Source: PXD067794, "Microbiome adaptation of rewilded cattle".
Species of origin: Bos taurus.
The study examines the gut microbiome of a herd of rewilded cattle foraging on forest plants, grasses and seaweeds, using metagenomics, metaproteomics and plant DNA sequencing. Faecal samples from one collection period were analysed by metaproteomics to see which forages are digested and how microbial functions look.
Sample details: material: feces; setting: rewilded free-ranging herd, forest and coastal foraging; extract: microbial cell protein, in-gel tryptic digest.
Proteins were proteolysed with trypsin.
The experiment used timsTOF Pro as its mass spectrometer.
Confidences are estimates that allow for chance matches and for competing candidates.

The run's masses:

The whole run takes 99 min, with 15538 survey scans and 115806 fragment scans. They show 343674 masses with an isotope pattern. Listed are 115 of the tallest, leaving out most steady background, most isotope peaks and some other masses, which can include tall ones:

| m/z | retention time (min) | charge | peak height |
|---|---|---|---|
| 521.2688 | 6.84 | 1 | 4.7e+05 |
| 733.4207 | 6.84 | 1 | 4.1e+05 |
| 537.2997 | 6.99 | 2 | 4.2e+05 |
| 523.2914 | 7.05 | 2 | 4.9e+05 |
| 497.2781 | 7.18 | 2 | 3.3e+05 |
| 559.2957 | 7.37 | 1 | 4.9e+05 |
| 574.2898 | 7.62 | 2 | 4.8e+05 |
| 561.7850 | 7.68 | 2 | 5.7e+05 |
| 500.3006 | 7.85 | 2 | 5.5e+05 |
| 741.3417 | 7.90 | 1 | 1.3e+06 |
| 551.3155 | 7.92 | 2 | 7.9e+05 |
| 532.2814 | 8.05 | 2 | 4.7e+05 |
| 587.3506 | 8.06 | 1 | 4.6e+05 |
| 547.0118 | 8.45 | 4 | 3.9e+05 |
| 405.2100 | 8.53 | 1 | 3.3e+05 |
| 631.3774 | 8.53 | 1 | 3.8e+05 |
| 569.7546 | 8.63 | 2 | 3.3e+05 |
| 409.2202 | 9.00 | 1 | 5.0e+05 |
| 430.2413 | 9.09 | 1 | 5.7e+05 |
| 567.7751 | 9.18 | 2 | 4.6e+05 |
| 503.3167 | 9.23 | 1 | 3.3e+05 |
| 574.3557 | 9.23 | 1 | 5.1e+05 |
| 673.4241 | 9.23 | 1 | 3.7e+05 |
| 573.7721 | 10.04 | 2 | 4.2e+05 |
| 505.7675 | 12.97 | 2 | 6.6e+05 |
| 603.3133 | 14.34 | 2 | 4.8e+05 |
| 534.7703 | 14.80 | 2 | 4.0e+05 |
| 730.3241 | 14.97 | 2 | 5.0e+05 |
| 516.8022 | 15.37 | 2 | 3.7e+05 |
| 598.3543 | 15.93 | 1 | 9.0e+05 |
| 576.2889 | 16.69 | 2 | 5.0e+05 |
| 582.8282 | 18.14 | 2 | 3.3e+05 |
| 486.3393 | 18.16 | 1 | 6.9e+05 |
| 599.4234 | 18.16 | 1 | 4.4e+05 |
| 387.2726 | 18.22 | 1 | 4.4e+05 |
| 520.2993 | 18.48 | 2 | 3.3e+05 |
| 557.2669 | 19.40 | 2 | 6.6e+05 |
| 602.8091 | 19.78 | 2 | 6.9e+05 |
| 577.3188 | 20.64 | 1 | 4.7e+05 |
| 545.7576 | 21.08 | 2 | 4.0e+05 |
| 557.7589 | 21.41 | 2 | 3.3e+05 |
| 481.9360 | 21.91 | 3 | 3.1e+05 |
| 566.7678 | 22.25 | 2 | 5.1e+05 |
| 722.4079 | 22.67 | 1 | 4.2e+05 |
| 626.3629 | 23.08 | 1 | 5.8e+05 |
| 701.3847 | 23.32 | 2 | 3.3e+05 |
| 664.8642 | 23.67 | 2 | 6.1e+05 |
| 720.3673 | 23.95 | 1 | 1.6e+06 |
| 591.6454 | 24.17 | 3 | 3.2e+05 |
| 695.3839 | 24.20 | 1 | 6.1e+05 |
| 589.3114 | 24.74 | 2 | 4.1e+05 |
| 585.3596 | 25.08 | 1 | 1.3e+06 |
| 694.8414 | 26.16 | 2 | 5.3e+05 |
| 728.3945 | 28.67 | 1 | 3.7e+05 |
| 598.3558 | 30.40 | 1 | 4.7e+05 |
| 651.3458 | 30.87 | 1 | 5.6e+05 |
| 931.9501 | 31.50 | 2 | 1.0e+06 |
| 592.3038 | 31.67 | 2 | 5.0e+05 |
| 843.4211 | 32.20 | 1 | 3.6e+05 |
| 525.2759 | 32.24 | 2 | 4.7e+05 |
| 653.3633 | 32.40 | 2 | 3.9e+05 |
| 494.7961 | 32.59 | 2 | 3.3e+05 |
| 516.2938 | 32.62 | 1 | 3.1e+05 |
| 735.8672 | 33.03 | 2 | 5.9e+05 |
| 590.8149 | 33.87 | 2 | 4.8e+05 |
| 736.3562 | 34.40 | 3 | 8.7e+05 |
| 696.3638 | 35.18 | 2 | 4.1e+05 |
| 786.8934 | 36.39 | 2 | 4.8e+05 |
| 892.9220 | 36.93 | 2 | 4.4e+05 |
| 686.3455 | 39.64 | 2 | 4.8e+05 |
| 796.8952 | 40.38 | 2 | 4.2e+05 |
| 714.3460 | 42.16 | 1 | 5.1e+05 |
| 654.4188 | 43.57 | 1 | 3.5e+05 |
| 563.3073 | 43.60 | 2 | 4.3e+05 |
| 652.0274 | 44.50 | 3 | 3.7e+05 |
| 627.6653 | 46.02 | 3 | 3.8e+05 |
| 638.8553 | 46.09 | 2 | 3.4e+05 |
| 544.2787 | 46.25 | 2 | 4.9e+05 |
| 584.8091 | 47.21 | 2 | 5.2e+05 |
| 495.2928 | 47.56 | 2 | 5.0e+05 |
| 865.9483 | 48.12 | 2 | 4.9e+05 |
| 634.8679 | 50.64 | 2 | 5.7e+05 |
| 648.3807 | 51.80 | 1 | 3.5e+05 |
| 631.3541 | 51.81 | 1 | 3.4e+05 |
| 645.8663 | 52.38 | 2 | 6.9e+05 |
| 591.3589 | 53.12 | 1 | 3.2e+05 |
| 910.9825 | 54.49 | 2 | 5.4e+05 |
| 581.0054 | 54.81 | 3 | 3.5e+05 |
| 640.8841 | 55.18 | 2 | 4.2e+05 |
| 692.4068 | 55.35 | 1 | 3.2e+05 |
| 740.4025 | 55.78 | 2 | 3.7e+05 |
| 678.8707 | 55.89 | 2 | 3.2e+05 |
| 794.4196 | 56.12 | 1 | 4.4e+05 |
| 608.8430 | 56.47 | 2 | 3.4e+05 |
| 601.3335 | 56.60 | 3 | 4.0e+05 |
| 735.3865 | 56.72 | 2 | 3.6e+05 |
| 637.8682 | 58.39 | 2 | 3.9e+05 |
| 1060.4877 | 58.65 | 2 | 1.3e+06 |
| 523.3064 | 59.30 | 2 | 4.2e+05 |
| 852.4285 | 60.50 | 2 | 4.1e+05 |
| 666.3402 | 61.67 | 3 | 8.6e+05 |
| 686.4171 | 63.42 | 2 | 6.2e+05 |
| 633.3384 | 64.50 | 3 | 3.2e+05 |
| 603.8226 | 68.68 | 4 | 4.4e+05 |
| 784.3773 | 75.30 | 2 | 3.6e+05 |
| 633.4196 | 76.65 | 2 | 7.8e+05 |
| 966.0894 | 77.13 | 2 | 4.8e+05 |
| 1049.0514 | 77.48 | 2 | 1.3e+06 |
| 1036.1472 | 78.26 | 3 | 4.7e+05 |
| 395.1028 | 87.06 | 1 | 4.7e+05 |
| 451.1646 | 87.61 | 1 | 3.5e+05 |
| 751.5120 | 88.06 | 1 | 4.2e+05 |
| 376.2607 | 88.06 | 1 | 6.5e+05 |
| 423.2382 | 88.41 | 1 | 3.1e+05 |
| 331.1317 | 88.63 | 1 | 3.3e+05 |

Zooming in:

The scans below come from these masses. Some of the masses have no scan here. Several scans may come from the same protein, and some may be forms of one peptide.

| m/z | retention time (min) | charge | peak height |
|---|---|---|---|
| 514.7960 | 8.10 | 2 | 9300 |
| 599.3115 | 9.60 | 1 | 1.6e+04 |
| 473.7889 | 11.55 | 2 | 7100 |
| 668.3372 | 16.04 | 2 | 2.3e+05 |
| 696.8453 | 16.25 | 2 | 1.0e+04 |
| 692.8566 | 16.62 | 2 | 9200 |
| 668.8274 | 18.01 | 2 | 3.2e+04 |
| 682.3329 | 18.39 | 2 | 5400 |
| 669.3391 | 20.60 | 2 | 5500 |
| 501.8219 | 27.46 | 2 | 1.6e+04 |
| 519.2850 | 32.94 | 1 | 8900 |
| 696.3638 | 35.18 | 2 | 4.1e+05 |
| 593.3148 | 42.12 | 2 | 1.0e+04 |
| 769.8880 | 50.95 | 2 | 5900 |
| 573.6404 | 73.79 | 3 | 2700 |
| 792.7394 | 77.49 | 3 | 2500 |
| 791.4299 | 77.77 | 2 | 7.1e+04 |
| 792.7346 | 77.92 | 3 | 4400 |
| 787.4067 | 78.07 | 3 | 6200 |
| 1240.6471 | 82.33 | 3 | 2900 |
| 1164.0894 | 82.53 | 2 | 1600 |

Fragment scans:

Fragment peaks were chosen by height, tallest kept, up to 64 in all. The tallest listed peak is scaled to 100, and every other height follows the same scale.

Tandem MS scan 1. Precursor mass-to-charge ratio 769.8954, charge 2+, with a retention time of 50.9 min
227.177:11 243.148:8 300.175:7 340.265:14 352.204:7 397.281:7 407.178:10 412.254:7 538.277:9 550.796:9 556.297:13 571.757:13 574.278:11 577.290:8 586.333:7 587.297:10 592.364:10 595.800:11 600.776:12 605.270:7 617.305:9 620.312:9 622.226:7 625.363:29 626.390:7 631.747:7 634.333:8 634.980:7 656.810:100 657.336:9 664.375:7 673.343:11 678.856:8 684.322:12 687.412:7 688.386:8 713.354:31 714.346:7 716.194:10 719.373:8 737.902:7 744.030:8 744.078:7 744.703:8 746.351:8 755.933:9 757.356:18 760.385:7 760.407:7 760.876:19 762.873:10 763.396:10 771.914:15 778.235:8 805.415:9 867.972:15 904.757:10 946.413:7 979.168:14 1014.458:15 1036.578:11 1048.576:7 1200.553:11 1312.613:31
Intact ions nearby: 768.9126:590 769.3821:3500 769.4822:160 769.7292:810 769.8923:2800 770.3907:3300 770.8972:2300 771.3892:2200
Top candidate: IILGQEQDSFGGKF 0.60
Source protein: Mucosal pentraxin (MPTX, Q3T166), if the peptide is right
Peak identities: 227.177 b2, 340.265 b3, 397.281 b4, 412.254 internal-ILGQ, 571.757 y10 2+, 656.810 y12 2+, 678.856 b13-NH3 2+, 713.354 y13 2+, 757.356 y7, 760.876 p-H2O 2+, 1014.458 y9, 1312.613 y12

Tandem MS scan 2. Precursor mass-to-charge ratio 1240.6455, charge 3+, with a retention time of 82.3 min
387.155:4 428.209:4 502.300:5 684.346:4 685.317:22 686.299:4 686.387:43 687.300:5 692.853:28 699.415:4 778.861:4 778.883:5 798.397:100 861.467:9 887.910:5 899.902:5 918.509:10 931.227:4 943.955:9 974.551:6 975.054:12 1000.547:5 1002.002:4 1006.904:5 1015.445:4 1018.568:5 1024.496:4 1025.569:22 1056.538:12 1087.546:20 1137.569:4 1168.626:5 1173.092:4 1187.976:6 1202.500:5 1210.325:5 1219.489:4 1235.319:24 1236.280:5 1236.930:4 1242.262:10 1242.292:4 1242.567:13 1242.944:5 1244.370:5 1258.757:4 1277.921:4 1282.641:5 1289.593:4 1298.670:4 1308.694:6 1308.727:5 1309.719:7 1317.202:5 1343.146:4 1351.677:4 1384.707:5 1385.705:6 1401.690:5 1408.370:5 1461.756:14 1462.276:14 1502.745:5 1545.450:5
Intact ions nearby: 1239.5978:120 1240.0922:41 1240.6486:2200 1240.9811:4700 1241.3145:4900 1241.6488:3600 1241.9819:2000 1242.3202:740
Top candidate: ANQEELLPEGSITLIILLTDGDPTVGETNPSNIQK 0.90
Source protein: a variant or close relative of Inter-alpha-trypsin inhibitor heavy chain H4 (ITIH4, Q3T052)
Peak identities: 387.155 internal-QEE, 502.300 y4, 684.346 y13-NH3 2+, 685.317 b6, 686.387 y6, 692.853 y13 2+, 778.883 y15 2+, 798.397 b7, 1024.496 b9, 1056.538 y20 2+, 1087.546 y10, 1384.707 y13, 1385.705 y13 13C, 1461.756 y28 2+

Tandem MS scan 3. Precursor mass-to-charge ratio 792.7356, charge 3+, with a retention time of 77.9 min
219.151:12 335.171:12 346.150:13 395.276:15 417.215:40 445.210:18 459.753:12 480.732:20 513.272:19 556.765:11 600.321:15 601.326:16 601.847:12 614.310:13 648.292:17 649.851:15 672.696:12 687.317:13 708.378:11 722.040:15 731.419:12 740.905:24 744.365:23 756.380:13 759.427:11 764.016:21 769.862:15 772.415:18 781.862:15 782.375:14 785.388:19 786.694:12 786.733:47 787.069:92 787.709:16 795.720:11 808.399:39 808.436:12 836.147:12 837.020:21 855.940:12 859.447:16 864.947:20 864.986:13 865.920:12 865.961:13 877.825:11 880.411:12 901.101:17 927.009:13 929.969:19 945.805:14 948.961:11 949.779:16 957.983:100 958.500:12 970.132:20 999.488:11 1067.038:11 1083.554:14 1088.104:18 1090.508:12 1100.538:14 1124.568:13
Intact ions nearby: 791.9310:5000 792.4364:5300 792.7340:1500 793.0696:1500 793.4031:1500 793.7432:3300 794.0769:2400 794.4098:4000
Top candidate: no peptide assigned

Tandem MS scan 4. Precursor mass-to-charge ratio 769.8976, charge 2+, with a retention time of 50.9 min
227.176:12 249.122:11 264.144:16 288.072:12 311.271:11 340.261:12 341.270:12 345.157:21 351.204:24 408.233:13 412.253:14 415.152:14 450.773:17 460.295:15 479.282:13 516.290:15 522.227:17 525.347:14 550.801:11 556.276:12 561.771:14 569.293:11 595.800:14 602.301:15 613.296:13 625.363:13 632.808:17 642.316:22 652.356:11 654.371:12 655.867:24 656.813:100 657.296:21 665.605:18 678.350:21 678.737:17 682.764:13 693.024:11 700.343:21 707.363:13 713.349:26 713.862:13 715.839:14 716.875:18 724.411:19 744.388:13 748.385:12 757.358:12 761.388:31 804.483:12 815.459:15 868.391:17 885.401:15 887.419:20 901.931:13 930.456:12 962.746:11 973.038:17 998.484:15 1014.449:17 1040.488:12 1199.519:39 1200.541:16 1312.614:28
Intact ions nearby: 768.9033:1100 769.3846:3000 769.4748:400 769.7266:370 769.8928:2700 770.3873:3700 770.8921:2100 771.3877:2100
Top candidate: IILGQEQDSFGGKF 0.99
Source protein: Mucosal pentraxin (MPTX, Q3T166)
Peak identities: 227.176 b2, 340.261 b3, 351.204 y3, 412.253 internal-ILGQ, 525.347 b5, 642.316 y6, 654.371 b6, 656.813 y12 2+, 678.350 b13-H2O 2+, 713.349 y13 2+, 757.358 y7, 761.388 p-NH3 2+, 868.391 y8-NH3, 885.401 y8, 1014.449 y9, 1199.519 y11, 1312.614 y12

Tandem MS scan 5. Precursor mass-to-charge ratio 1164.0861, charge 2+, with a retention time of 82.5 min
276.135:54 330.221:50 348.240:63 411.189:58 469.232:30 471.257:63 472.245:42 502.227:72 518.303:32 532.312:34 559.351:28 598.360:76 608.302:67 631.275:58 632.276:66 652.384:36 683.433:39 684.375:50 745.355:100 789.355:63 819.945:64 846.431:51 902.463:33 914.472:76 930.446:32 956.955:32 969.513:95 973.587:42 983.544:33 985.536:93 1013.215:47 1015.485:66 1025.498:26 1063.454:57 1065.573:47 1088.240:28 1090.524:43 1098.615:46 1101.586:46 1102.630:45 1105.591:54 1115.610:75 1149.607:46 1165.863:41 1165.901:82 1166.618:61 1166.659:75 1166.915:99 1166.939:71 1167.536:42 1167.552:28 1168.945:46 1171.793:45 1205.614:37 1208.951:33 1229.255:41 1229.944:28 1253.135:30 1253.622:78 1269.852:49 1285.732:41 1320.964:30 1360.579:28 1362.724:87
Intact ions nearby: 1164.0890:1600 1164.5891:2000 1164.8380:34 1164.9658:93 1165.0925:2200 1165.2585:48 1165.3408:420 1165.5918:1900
Top candidate: (pyro)-QSFVGEIWDVSLWDHVVSLK 0.60
Source protein: Mucosal pentraxin (MPTX, Q3T166), if the peptide is right
Peak identities: 502.227 b5, 631.275 b6, 930.446 b8, 983.544 y8, 1025.498 b18-H2O 2+, 1166.618 y10-NH3

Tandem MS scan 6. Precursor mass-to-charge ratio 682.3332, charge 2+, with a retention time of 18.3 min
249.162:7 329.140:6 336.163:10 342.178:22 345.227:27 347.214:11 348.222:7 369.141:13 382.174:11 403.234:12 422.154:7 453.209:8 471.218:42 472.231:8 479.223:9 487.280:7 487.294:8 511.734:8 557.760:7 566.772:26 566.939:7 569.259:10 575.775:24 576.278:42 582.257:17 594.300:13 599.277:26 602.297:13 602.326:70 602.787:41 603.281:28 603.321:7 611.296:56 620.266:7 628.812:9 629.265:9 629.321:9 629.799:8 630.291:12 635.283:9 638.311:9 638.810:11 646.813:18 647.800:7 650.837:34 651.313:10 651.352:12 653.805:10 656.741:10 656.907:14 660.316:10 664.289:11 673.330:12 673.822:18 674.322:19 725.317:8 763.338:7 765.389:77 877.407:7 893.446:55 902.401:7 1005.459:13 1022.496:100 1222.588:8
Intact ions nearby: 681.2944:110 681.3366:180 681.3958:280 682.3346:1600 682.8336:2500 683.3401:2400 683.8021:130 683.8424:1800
Top candidate: AAAQEQYS(fo)AAVAR 0.90
Source protein: Inter-alpha-trypsin inhibitor heavy chain H4 (ITIH4, Q3T052)
Peak identities: 342.178 b4, 345.227 y3, 453.209 b5-H2O, 471.218 b5, 487.294 y5, 566.772 y10-H2O 2+, 575.775 y10 2+, 582.257 b6-NH3, 599.277 b6, 602.297 y11-H2O 2+, 602.326 y6, 602.787 y11-NH3 2+, 611.296 y11 2+, 638.311 y12-NH3 2+, 638.810 y12-NH3 2+ 13C, 646.813 y12 2+, 673.330 p-H2O 2+, 673.822 p-NH3 2+, 674.322 p-NH3 2+ 13C, 765.389 y7, 893.446 y8, 1005.459 y9-NH3, 1022.496 y9

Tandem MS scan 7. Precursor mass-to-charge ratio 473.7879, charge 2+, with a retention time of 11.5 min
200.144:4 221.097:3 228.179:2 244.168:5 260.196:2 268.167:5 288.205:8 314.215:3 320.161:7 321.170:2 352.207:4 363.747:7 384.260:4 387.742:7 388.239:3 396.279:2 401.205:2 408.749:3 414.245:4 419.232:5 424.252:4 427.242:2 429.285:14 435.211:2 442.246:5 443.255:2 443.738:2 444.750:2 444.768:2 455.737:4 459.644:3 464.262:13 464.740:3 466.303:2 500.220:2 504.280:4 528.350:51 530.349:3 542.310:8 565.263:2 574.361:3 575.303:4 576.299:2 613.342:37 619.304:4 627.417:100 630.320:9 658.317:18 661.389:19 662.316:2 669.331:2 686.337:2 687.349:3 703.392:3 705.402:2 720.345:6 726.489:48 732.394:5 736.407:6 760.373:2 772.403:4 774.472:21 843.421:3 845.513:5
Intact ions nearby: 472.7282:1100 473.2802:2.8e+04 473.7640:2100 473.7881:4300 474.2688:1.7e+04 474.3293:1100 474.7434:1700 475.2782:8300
Top candidate: GYVVVK(cam)PK 0.90
Source protein: Mucosal pentraxin (MPTX, Q3T166)
Peak identities: 244.168 y2, 314.215 y5 2+, 320.161 b3, 352.207 b6 2+, 363.747 y6 2+, 384.260 internal-VVK(cam), 419.232 b4, 429.285 y3, 528.350 y4, 627.417 y5, 726.489 y6

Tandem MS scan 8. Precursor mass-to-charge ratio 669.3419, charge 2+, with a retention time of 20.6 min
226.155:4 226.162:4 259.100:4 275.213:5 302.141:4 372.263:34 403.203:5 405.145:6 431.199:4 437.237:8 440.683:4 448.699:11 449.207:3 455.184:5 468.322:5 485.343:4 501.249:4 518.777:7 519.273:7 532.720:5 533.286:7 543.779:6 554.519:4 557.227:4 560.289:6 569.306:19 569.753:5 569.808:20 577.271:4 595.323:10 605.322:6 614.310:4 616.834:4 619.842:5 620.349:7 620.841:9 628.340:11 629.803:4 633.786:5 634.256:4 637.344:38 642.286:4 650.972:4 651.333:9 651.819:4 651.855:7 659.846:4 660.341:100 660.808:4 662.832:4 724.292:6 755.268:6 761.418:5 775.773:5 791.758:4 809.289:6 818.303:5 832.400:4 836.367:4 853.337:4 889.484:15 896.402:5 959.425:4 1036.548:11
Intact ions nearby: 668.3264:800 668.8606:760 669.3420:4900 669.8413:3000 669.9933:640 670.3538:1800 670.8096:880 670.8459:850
Top candidate: EATFQM(ox)ELPKK 0.99
Source protein: Inter-alpha-trypsin inhibitor heavy chain H4 (ITIH4, Q3T052)
Peak identities: 226.155 internal-PK, 275.213 y2, 302.141 b3, 372.263 y3, 405.145 internal-QM(ox)E, 431.199 b4-H2O, 449.207 b4, 468.322 y4-NH3, 485.343 y4, 518.777 y8 2+, 519.273 y8 2+ 13C, 560.289 y9-H2O 2+, 569.306 y9 2+, 569.808 y9 2+ 13C, 577.271 b5, 637.344 p-CH4SO 2+, 660.341 p-H2O 2+, 724.292 b6, 761.418 y6, 853.337 b7, 889.484 y7, 1036.548 y8

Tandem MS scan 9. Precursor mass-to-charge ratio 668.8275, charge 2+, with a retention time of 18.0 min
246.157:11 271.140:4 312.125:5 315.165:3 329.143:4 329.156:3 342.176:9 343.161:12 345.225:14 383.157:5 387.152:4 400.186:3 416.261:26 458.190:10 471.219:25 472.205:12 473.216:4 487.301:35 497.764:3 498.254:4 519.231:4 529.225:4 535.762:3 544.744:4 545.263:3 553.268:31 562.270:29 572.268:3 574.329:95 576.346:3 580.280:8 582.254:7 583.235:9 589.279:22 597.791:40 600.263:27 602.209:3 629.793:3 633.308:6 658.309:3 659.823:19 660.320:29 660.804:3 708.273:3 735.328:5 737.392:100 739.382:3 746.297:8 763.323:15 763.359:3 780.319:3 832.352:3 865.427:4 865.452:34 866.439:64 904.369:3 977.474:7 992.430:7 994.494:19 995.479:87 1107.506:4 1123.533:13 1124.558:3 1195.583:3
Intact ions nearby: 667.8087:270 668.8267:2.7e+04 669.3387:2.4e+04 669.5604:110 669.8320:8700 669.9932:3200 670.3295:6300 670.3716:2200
Compared with scan 6, the neutral mass is about 27.01 Da lighter. The peaks in common include scan 6's b4, b5, y3 and y5. Shifted by that mass, divided by the ion's charge: that scan's y8 to 866.439, y9 to 995.479, y10 2+ to 562.270, y11 2+ to 597.791, y12 2+ to 633.308.
Top candidate: AAAQEQ(deam)YSAAVAR 0.95
Source protein: Inter-alpha-trypsin inhibitor heavy chain H4 (ITIH4, Q3T052)
Peak identities: 246.157 y2, 271.140 internal-AAQ, 329.143 internal-AQE, 342.176 b4, 345.225 y3, 387.152 internal-QEQ(deam), 416.261 y4, 458.190 internal-AQEQ(deam), 471.219 b5, 487.301 y5, 553.268 y10-H2O 2+, 562.270 y10 2+, 572.268 a6, 574.329 y6, 582.254 b6-H2O, 583.235 b6-NH3, 589.279 y11-NH3 2+, 597.791 y11 2+, 600.263 b6, 633.308 y12 2+, 659.823 p-H2O 2+, 660.320 p-NH3 2+, 735.328 a7, 737.392 y7, 746.297 b7-NH3, 763.323 b7, 832.352 b8-H2O, 866.439 y8, 904.369 b9-NH3, 977.474 y9-H2O, 992.430 b10, 995.479 y9, 1123.533 y10

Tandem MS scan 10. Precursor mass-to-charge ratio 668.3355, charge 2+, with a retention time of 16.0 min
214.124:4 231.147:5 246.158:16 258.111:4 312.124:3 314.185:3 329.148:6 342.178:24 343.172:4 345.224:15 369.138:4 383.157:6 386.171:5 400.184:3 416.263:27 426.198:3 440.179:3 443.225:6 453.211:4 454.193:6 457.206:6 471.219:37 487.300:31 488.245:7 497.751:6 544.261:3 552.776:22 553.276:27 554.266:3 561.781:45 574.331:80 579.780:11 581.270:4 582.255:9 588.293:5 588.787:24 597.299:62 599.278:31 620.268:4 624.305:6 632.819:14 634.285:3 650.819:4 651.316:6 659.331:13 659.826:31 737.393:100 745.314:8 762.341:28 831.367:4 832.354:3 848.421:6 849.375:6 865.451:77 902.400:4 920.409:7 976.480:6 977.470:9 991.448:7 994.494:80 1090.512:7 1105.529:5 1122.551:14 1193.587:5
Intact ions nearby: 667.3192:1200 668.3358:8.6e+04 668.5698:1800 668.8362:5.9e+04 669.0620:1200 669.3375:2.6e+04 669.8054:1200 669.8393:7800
Against scan 9, this peptide measures about 0.98 Da lighter. Shared peaks include scan 9's b4, b5, y2, y3, y4, y5, y6 and y7. Shifted by that mass: that scan's b6 to 599.278, b7 to 762.341, b10 to 991.448, y8 to 865.451, y9 to 994.494.
Top candidate: AAAQEQYSAAVAR 0.99
Source protein: Inter-alpha-trypsin inhibitor heavy chain H4 (ITIH4, Q3T052)
Peak identities: 246.158 y2, 314.185 a4, 329.148 internal-AQE, 342.178 b4, 345.224 y3, 400.184 internal-AAQE, 416.263 y4, 443.225 a5, 453.211 b5-H2O, 454.193 b5-NH3, 457.206 internal-AQEQ, 471.219 b5, 487.300 y5, 497.751 y9 2+, 552.776 y10-H2O 2+, 553.276 y10-H2O 2+ 13C, 561.781 y10 2+, 574.331 y6, 581.270 b6-H2O, 582.255 b6-NH3, 588.293 y11-H2O 2+, 588.787 y11-NH3 2+, 597.299 y11 2+, 599.278 b6, 624.305 y12-NH3 2+, 632.819 y12 2+, 659.331 p-H2O 2+, 659.826 p-NH3 2+, 737.393 y7, 745.314 b7-NH3, 762.341 b7, 831.367 b8-H2O, 832.354 b8-NH3, 848.421 y8-NH3, 849.375 b8, 865.451 y8, 902.400 b9-H2O, 920.409 b9, 976.480 y9-H2O, 977.470 y9-NH3, 991.448 b10, 994.494 y9, 1090.512 b11, 1105.529 y10-NH3, 1122.551 y10, 1193.587 y11

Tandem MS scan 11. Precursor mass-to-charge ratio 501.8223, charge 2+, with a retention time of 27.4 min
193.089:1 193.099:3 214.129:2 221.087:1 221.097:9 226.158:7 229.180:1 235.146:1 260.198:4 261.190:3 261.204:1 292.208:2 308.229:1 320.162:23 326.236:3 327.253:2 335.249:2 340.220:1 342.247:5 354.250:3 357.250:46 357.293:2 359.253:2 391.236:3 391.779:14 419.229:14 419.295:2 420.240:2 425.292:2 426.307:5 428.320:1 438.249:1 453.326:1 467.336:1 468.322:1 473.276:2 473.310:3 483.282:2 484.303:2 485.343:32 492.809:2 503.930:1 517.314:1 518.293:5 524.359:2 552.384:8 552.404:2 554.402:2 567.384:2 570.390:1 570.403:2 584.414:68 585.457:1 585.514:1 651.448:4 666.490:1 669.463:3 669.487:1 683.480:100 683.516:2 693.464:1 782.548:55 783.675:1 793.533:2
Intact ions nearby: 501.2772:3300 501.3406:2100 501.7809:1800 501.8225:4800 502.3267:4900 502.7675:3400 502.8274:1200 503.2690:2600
Against scan 7, the neutral mass is about 56.07 Da heavier. Shared peaks include scan 7's b3 and b4. Moved by the same mass, divided by the ion's charge: that scan's y3 to 485.343 (y4 here), y4 to 584.414 (y5 here), y5 to 683.480 (y6 here), y5 2+ to 342.247 (y6 2+ here), y6 to 782.548 (y7 here).
Top candidate: GYVVVKPKL 0.99
Source protein: Mucosal pentraxin (MPTX, Q3T166)
Peak identities: 193.099 a2, 260.198 y2, 320.162 b3, 340.220 y3-NH3, 342.247 y6 2+, 354.250 internal-KPK, 357.250 y3, 391.236 a4, 391.779 y7 2+, 419.229 b4, 426.307 internal-VVVK, 467.336 y4-H2O, 468.322 y4-NH3, 473.310 y8 2+, 485.343 y4, 492.809 p-H2O 2+, 518.293 b5, 567.384 y5-NH3, 584.414 y5, 683.480 y6, 782.548 y7

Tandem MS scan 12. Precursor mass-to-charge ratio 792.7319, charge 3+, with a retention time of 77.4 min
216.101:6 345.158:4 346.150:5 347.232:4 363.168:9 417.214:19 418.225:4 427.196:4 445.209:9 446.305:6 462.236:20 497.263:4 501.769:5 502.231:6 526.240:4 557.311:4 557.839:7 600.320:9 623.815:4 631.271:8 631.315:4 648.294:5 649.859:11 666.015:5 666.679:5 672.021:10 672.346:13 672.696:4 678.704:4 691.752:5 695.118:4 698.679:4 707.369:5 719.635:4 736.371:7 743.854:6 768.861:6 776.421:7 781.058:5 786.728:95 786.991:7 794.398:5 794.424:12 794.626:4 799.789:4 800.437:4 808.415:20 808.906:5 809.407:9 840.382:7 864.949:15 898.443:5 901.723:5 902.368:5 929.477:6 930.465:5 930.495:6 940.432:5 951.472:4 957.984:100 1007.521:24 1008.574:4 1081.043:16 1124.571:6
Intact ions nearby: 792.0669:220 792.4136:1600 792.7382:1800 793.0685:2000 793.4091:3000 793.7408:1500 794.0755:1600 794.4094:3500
Top candidate: QSFVGEIW(diox)DVSLWDHVVSLK 0.20; alternatively QSFVGEIWDVSLW(diox)DHVVSLK 0.20
Source protein: Mucosal pentraxin (MPTX, Q3T166), if the peptide is right
Peak identities under the best match: 216.101 b2, 345.158 b3-H2O, 347.232 y3, 363.168 b3, 445.209 b4-NH3, 446.305 y4, 462.236 b4, 502.231 b5-NH3, 631.271 b6-NH3, 648.294 b6, 672.021 y17 3+, 786.728 p-H2O 3+, 808.415 y13 2+, 864.949 y14 2+, 929.477 y15 2+, 957.984 y16 2+, 1007.521 y17 2+, 1081.043 y18 2+, 1124.571 y19 2+

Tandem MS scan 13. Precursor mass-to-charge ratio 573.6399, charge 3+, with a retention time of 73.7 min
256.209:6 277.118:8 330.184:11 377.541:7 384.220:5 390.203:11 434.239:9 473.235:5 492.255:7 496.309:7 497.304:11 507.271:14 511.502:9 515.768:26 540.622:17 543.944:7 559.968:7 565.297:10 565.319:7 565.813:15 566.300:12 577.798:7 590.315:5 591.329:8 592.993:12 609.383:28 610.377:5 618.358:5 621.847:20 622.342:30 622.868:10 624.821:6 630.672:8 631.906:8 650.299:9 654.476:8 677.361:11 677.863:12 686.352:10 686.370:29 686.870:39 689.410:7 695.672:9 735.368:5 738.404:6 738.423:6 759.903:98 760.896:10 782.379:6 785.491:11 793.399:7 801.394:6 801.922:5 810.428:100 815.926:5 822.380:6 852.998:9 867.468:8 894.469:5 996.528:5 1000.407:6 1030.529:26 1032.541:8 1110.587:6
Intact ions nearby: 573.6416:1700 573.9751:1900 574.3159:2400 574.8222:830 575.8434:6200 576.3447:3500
Top candidate: VTFELVYEELLARH 0.99
Source protein: Inter-alpha-trypsin inhibitor heavy chain H4 (ITIH4, Q3T052)
Peak identities: 277.118 internal-FE, 330.184 b3-H2O, 390.203 internal-FEL, 434.239 y7 2+, 515.768 y8 2+, 540.622 y13 3+, 565.297 y9 2+, 590.315 b5, 609.383 y5, 621.847 y10 2+, 677.361 y11-H2O 2+, 677.863 y11-NH3 2+, 686.370 y11 2+, 686.870 y11 2+ 13C, 738.423 y6, 759.903 y12 2+, 801.922 y13-NH3 2+, 810.428 y13 2+, 867.468 y7, 1030.529 y8

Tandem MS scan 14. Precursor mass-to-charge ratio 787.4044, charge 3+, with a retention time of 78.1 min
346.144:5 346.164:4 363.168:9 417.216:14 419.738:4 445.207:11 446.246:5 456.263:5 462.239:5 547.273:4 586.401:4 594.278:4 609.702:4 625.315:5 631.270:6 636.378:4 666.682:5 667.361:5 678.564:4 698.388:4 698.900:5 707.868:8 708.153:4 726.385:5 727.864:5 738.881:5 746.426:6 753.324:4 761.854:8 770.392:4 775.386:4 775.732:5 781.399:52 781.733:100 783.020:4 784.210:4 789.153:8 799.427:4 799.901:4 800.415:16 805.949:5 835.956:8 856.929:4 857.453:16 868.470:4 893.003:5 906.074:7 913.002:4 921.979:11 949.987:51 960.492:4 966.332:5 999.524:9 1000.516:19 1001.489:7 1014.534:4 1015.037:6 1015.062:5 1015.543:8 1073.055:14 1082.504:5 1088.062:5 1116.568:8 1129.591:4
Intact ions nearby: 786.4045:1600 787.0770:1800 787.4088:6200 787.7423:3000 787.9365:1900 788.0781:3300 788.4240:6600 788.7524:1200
Top candidate: QSFVGEIWDVSLW(ox)DHVVSLK 0.25; alternatively QSFVGEIW(ox)DVSLWDHVVSLK 0.10
Source protein: Mucosal pentraxin (MPTX, Q3T166), if the peptide is right
Peak identities under the best match: 346.144 b3-NH3, 363.168 b3, 445.207 b4-NH3, 462.239 b4, 631.270 b6-NH3, 666.682 y17 3+, 781.399 p-H2O 3+, 781.733 p-NH3 3+, 800.415 y13 2+, 949.987 y16 2+, 999.524 y8, 1073.055 y18 2+, 1116.568 y19 2+

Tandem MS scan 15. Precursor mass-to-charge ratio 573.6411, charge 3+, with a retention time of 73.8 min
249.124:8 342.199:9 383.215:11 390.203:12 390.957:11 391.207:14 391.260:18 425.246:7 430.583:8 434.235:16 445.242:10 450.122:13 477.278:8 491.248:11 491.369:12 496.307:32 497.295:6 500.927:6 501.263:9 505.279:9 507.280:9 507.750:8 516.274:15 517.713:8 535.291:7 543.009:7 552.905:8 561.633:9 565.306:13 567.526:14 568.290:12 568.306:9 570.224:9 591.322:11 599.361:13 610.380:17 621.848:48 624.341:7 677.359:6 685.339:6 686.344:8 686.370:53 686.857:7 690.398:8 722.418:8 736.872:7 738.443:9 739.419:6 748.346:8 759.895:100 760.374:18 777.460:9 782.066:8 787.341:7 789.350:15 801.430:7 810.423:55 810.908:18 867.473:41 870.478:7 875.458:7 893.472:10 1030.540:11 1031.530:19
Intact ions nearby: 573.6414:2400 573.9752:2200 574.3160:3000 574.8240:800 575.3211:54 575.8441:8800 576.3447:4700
Same precursor as scan 13 and at about the same time. The peaks in common include scan 13's y7, y7 2+, y8, y9 2+, y10 2+, y11 2+, y12 2+ and y13 2+.
Top candidate: VTFELVYEELLARH 0.99
Source protein: Inter-alpha-trypsin inhibitor heavy chain H4 (ITIH4, Q3T052)
Peak identities: 249.124 internal-TF, 383.215 y3, 390.203 internal-FEL, 434.235 y7 2+, 496.307 y4, 565.306 y9 2+, 621.848 y10 2+, 677.359 y11-H2O 2+, 686.370 y11 2+, 759.895 y12 2+, 801.430 y13-H2O 2+, 810.423 y13 2+, 867.473 y7, 1030.540 y8

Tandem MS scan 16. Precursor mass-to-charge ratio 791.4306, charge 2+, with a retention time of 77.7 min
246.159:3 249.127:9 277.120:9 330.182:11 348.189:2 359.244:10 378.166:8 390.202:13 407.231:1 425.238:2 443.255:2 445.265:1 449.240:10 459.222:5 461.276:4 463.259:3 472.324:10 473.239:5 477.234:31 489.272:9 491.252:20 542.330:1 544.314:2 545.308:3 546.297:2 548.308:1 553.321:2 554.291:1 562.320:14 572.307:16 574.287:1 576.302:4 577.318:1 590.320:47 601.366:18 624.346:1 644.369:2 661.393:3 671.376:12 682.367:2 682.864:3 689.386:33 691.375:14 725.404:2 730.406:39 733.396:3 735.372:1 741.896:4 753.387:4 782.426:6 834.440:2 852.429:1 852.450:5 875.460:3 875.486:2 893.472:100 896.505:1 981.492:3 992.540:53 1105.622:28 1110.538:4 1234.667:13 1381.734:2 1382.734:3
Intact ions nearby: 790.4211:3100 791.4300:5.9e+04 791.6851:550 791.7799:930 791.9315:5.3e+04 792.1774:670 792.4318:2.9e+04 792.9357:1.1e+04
Relative to scan 13, this peptide measures about 137.05 Da lighter. The peaks in common include that scan's b5. Moved by the same mass, divided by the ion's charge: scan 13's y5 to 472.324 (y4 here), y6 to 601.366 (y5 here), y7 to 730.406 (y6 here), y8 to 893.472 (y7 here), y10 2+ to 553.321 (y9 2+ here).
Top candidate: VTFELVYEELLAR 0.99
Source protein: Inter-alpha-trypsin inhibitor heavy chain H4 (ITIH4, Q3T052)
Peak identities: 246.159 y2, 277.120 internal-FE, 330.182 b3-H2O, 348.189 b3, 359.244 y3, 378.166 internal-TFE, 390.202 internal-FEL, 449.240 a4, 459.222 b4-H2O, 472.324 y4, 477.234 b4, 489.272 internal-FELV, 491.252 internal-TFEL, 544.314 y9-H2O 2+, 553.321 y9 2+, 562.320 a5, 572.307 b5-H2O, 590.320 b5, 601.366 y5, 661.393 a6, 671.376 b6-H2O, 682.367 y11-H2O 2+, 682.864 y11-NH3 2+, 689.386 b6, 691.375 y11 2+, 730.406 y6, 741.896 y12 2+, 782.426 p-H2O 2+, 834.440 b7-H2O, 852.450 b7, 875.460 y7-H2O, 893.472 y7, 981.492 b8, 992.540 y8, 1105.622 y9, 1110.538 b9, 1234.667 y10, 1381.734 y11, 1382.734 y11 13C

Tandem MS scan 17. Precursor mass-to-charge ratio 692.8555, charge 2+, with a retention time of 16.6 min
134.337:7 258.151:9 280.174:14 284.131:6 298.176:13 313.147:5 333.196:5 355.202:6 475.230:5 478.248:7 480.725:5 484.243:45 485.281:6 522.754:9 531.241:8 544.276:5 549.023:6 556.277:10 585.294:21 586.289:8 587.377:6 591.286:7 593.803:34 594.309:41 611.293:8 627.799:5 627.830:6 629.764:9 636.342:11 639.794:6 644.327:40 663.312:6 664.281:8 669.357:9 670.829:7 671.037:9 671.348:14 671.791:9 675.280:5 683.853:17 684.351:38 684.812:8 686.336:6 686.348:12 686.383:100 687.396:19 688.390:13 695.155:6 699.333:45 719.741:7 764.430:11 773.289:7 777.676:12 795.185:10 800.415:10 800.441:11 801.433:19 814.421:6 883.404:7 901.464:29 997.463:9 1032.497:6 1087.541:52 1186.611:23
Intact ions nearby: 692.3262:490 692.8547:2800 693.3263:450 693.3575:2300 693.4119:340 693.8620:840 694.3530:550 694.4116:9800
Top candidate: PTVGETNPSNIQK 0.99
Source protein: a variant or close relative of Inter-alpha-trypsin inhibitor heavy chain H4 (ITIH4, Q3T052)
Peak identities: 298.176 b3, 355.202 b4, 484.243 b5, 485.281 y4-NH3, 544.276 y10 2+, 585.294 b6, 593.803 y11 2+, 594.309 y11 2+ 13C, 644.327 y12 2+, 669.357 y6-NH3, 683.853 p-H2O 2+, 684.351 p-NH3 2+, 686.383 y6, 699.333 b7, 800.415 y7, 883.404 b9, 901.464 y8, 997.463 b10, 1087.541 y10, 1186.611 y11

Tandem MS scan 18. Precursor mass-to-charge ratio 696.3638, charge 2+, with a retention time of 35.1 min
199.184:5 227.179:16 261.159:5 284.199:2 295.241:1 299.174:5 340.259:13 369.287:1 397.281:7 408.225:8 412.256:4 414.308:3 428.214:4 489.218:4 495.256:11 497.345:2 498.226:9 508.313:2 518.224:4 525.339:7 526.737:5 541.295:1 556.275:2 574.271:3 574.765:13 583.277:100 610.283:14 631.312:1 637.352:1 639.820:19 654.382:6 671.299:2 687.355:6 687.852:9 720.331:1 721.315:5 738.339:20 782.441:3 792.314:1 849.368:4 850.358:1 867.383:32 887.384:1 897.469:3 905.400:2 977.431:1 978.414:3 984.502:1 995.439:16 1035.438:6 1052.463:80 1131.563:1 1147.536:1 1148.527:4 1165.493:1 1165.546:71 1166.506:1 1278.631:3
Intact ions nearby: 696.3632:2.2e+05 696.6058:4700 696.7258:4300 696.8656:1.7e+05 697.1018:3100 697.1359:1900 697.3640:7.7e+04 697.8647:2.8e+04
Compared with scan 4, the neutral mass is about 147.07 Da lighter. Shared peaks include that scan's b2, b3, b5 and b6. Moved by the same mass: scan 4's y6 to 495.256 (y5 here), y7 to 610.283 (y6 here), y8 to 738.339 (y7 here), y9 to 867.383 (y8 here), y11 to 1052.463 (y10 here).
Top candidate: IILGQEQDSFGGK 0.99
Source protein: Mucosal pentraxin (MPTX, Q3T166)
Peak identities: 227.179 b2, 261.159 y3, 284.199 internal-ILG, 299.174 internal-LGQ, 340.259 b3, 369.287 a4, 397.281 b4, 408.225 y4, 412.256 internal-ILGQ, 428.214 internal-LGQE, 489.218 y9-H2O 2+, 495.256 y5, 497.345 a5, 498.226 y9 2+, 508.313 b5-NH3, 518.224 y10-NH3 2+, 525.339 b5, 526.737 y10 2+, 574.271 y11-H2O 2+, 574.765 y11-NH3 2+, 583.277 y11 2+, 610.283 y6, 631.312 y12-NH3 2+, 637.352 b6-NH3, 639.820 y12 2+, 654.382 b6, 687.355 p-H2O 2+, 687.852 p-NH3 2+, 720.331 y7-H2O, 721.315 y7-NH3, 738.339 y7, 782.441 b7, 849.368 y8-H2O, 850.358 y8-NH3, 867.383 y8, 897.469 b8, 977.431 y9-H2O, 978.414 y9-NH3, 984.502 b9, 995.439 y9, 1035.438 y10-NH3, 1052.463 y10, 1131.563 b10, 1147.536 y11-H2O, 1148.527 y11-NH3, 1165.546 y11, 1278.631 y12

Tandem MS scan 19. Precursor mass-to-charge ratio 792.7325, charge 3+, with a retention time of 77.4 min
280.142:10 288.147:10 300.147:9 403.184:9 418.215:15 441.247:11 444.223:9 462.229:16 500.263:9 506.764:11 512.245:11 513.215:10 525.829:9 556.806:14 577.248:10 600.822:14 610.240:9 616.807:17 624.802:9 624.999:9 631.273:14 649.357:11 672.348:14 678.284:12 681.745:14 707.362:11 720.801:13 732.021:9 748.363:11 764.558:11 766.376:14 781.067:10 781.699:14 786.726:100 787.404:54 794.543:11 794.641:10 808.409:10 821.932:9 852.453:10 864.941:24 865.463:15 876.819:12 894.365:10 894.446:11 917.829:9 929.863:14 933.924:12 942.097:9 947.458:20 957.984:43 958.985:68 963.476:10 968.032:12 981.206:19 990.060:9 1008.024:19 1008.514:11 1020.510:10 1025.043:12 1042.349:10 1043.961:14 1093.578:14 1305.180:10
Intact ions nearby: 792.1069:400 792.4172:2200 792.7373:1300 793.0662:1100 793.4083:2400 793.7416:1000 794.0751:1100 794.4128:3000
Top candidate: QSFVGEIWDVSLW(diox)DHVVSLK 0.25; alternatively QSFVGEIW(diox)DVSLWDHVVSLK 0.05
Source protein: Mucosal pentraxin (MPTX, Q3T166), if the peptide is right
Peak identities under the best match: 444.223 b4-H2O, 462.229 b4, 631.273 b6-NH3, 786.726 p-H2O 3+, 808.409 y13 2+, 864.941 y14 2+, 947.458 b8, 957.984 y16 2+

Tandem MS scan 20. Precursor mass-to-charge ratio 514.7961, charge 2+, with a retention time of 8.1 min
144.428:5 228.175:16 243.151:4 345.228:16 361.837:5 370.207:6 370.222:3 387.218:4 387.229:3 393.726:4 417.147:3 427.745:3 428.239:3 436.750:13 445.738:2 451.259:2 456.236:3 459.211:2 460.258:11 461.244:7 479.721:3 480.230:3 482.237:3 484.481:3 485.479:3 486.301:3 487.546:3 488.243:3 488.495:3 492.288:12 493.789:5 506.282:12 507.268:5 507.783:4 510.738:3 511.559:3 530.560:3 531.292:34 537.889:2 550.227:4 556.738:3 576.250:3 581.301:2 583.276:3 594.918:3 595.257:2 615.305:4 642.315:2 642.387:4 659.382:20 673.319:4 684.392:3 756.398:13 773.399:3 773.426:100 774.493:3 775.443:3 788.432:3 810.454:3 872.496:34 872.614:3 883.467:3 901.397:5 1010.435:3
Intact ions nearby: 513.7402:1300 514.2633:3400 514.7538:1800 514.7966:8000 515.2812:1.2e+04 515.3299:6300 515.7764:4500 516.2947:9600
Top candidate: (cam)-VVNKADAVR 0.85
Source protein: Inter-alpha-trypsin inhibitor heavy chain H4 (ITIH4, Q3T052)
Peak identities: 228.175 a2, 345.228 y3, 370.207 b3, 387.218 y7 2+, 427.745 b8 2+, 428.239 y8-NH3 2+, 436.750 y8 2+, 460.258 y4, 506.282 p-NH3 2+, 531.292 y5, 659.382 y6, 756.398 y7-NH3, 773.426 y7, 872.496 y8

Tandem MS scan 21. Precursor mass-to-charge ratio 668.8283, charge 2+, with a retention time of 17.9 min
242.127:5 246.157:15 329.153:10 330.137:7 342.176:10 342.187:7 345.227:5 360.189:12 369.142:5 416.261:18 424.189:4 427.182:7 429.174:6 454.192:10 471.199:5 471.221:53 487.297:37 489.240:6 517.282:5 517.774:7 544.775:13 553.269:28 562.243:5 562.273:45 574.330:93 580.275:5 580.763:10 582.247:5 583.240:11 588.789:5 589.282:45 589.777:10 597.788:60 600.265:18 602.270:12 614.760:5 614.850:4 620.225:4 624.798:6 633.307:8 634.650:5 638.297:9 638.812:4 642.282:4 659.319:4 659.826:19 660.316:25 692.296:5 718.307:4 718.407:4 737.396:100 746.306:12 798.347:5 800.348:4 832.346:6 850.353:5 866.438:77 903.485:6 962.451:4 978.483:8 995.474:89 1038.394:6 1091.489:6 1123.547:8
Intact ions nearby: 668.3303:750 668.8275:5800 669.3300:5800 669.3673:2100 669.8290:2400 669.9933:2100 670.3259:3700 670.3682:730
Same precursor as scan 9 and at about the same time. Recurring here: that scan's y6, y7, y8, y9, y10, y10 2+, y11 2+ and y12 2+.
Top candidate: AAAQEQ(deam)YSAAVAR 0.99
Source protein: Inter-alpha-trypsin inhibitor heavy chain H4 (ITIH4, Q3T052)
Peak identities: 246.157 y2, 342.176 b4, 345.227 y3, 360.189 y7-H2O 2+, 416.261 y4, 454.192 b5-NH3, 471.221 b5, 487.297 y5, 489.240 y9-H2O 2+, 553.269 y10-H2O 2+, 562.273 y10 2+, 574.330 y6, 582.247 b6-H2O, 583.240 b6-NH3, 588.789 y11-H2O 2+, 589.282 y11-NH3 2+, 597.788 y11 2+, 600.265 b6, 624.798 y12-NH3 2+, 633.307 y12 2+, 659.826 p-H2O 2+, 660.316 p-NH3 2+, 737.396 y7, 746.306 b7-NH3, 832.346 b8-H2O, 850.353 b8, 866.438 y8, 995.474 y9, 1091.489 b11, 1123.547 y10

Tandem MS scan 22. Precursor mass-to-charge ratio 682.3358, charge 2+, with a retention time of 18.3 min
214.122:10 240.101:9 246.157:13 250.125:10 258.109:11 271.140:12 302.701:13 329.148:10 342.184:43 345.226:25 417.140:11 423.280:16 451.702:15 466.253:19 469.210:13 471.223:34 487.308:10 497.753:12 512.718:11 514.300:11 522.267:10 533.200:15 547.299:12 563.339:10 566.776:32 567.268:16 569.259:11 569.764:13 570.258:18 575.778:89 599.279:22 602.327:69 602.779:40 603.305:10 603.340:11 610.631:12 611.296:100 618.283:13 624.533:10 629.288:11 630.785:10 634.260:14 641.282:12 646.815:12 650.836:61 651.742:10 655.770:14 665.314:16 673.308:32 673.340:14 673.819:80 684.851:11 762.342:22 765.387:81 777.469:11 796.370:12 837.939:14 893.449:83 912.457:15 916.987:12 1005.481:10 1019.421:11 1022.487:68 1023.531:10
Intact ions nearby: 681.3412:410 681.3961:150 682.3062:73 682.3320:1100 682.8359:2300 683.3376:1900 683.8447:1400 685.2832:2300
The same precursor as scan 6 and at about the same time. The peaks in common include scan 6's y3, y6, y7, y8, y9, y10 2+, y11 2+ and y12 2+.
Top candidate: AAAQEQYS(fo)AAVAR 0.90
Source protein: Inter-alpha-trypsin inhibitor heavy chain H4 (ITIH4, Q3T052)
Peak identities: 214.122 b3, 246.157 y2, 258.109 internal-QE, 271.140 internal-AAQ, 329.148 internal-AQE, 345.226 y3, 471.223 b5, 566.776 y10-H2O 2+, 567.268 y10-NH3 2+, 575.778 y10 2+, 599.279 b6, 602.327 y6, 602.779 y11-NH3 2+, 611.296 y11 2+, 646.815 y12 2+, 673.340 p-H2O 2+, 673.819 p-NH3 2+, 762.342 b7, 765.387 y7, 893.449 y8, 1005.481 y9-NH3, 1022.487 y9

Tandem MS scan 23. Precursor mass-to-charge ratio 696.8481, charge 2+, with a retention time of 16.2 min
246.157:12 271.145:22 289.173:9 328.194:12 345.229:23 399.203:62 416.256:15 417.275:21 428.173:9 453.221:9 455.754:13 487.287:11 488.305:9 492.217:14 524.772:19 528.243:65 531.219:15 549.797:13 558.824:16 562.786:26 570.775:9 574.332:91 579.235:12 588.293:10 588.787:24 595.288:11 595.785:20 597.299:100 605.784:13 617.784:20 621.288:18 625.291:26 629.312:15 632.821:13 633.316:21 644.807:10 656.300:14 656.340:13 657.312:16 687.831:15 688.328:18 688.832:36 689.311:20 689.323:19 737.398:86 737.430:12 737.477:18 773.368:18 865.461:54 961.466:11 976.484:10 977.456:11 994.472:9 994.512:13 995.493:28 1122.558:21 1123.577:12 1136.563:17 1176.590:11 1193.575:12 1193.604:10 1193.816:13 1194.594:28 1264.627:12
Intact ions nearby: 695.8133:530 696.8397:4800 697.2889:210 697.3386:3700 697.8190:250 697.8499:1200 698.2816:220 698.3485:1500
Against scan 10, this peptide measures about 57.03 Da heavier. Recurring here: scan 10's y6, y7, y8, y9, y10, y11, y11 2+ and y12 2+. Shifted by that mass: scan 10's b4 to 399.203, b5 to 528.243, b6 to 656.300.
Top candidate: (cam)-AAAQEQYSAAVAR 0.90
Source protein: Inter-alpha-trypsin inhibitor heavy chain H4 (ITIH4, Q3T052)
Peak identities: 246.157 y2, 271.145 b3, 328.194 y3-NH3, 345.229 y3, 399.203 b4, 416.256 y4, 528.243 b5, 574.332 y6, 588.293 y11-H2O 2+, 588.787 y11-NH3 2+, 597.299 y11 2+, 632.821 y12 2+, 656.300 b6, 687.831 p-H2O 2+, 688.328 p-NH3 2+, 737.398 y7, 865.461 y8, 976.484 y9-H2O, 977.456 y9-NH3, 994.512 y9, 1122.558 y10, 1193.604 y11, 1264.627 y12

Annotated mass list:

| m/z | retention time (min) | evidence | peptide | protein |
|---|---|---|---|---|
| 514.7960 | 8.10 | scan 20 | (cam)-VVNKADAVR | ITIH4 |
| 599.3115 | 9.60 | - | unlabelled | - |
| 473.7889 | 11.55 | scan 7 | GYVVVK(cam)PK | MPTX |
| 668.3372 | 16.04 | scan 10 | AAAQEQYSAAVAR | ITIH4 |
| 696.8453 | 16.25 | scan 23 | (cam)-AAAQEQYSAAVAR | ITIH4 |
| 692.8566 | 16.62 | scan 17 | PTVGETNPSNIQK | a variant or close relative of ITIH4 |
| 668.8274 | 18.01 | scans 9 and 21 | AAAQEQ(deam)YSAAVAR | ITIH4 |
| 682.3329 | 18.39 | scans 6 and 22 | AAAQEQYS(fo)AAVAR | ITIH4 |
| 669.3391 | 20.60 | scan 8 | EATFQM(ox)ELPKK | ITIH4 |
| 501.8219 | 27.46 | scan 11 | GYVVVKPKL | MPTX |
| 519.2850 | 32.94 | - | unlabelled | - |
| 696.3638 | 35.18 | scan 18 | IILGQEQDSFGGK | MPTX |
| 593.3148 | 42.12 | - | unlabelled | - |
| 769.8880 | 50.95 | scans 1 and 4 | IILGQEQDSFGGKF | MPTX |
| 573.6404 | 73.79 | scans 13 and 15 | VTFELVYEELLARH | ITIH4 |
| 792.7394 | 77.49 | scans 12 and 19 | QSFVGEIWDVSLW(diox)DHVVSLK (only a guess) | MPTX, if the peptide is right |
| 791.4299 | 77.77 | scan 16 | VTFELVYEELLAR | ITIH4 |
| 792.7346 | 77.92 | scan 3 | unlabelled | - |
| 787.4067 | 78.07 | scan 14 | QSFVGEIWDVSLW(ox)DHVVSLK (only a guess) | MPTX, if the peptide is right |
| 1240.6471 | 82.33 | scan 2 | ANQEELLPEGSITLIILLTDGDPTVGETNPSNIQK | a variant or close relative of ITIH4 |
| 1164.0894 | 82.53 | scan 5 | (pyro)-QSFVGEIWDVSLWDHVVSLK (uncertain) | MPTX, if the peptide is right |

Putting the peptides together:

- Scans 2, 6, 8, 9, 10, 13, 15, 16, 17, 20, 21, 22 and 23: 7 peptides of Inter-alpha-trypsin inhibitor heavy chain H4 (ITIH4, Q3T052) or of its close relatives.
- Scans 4, 7, 11 and 18: 4 peptides of Mucosal pentraxin (MPTX, Q3T166). These scans cover residues 150-163 and 209-217 of its 217 residues. Scans 1, 5, 12, 14 and 19 may belong here too.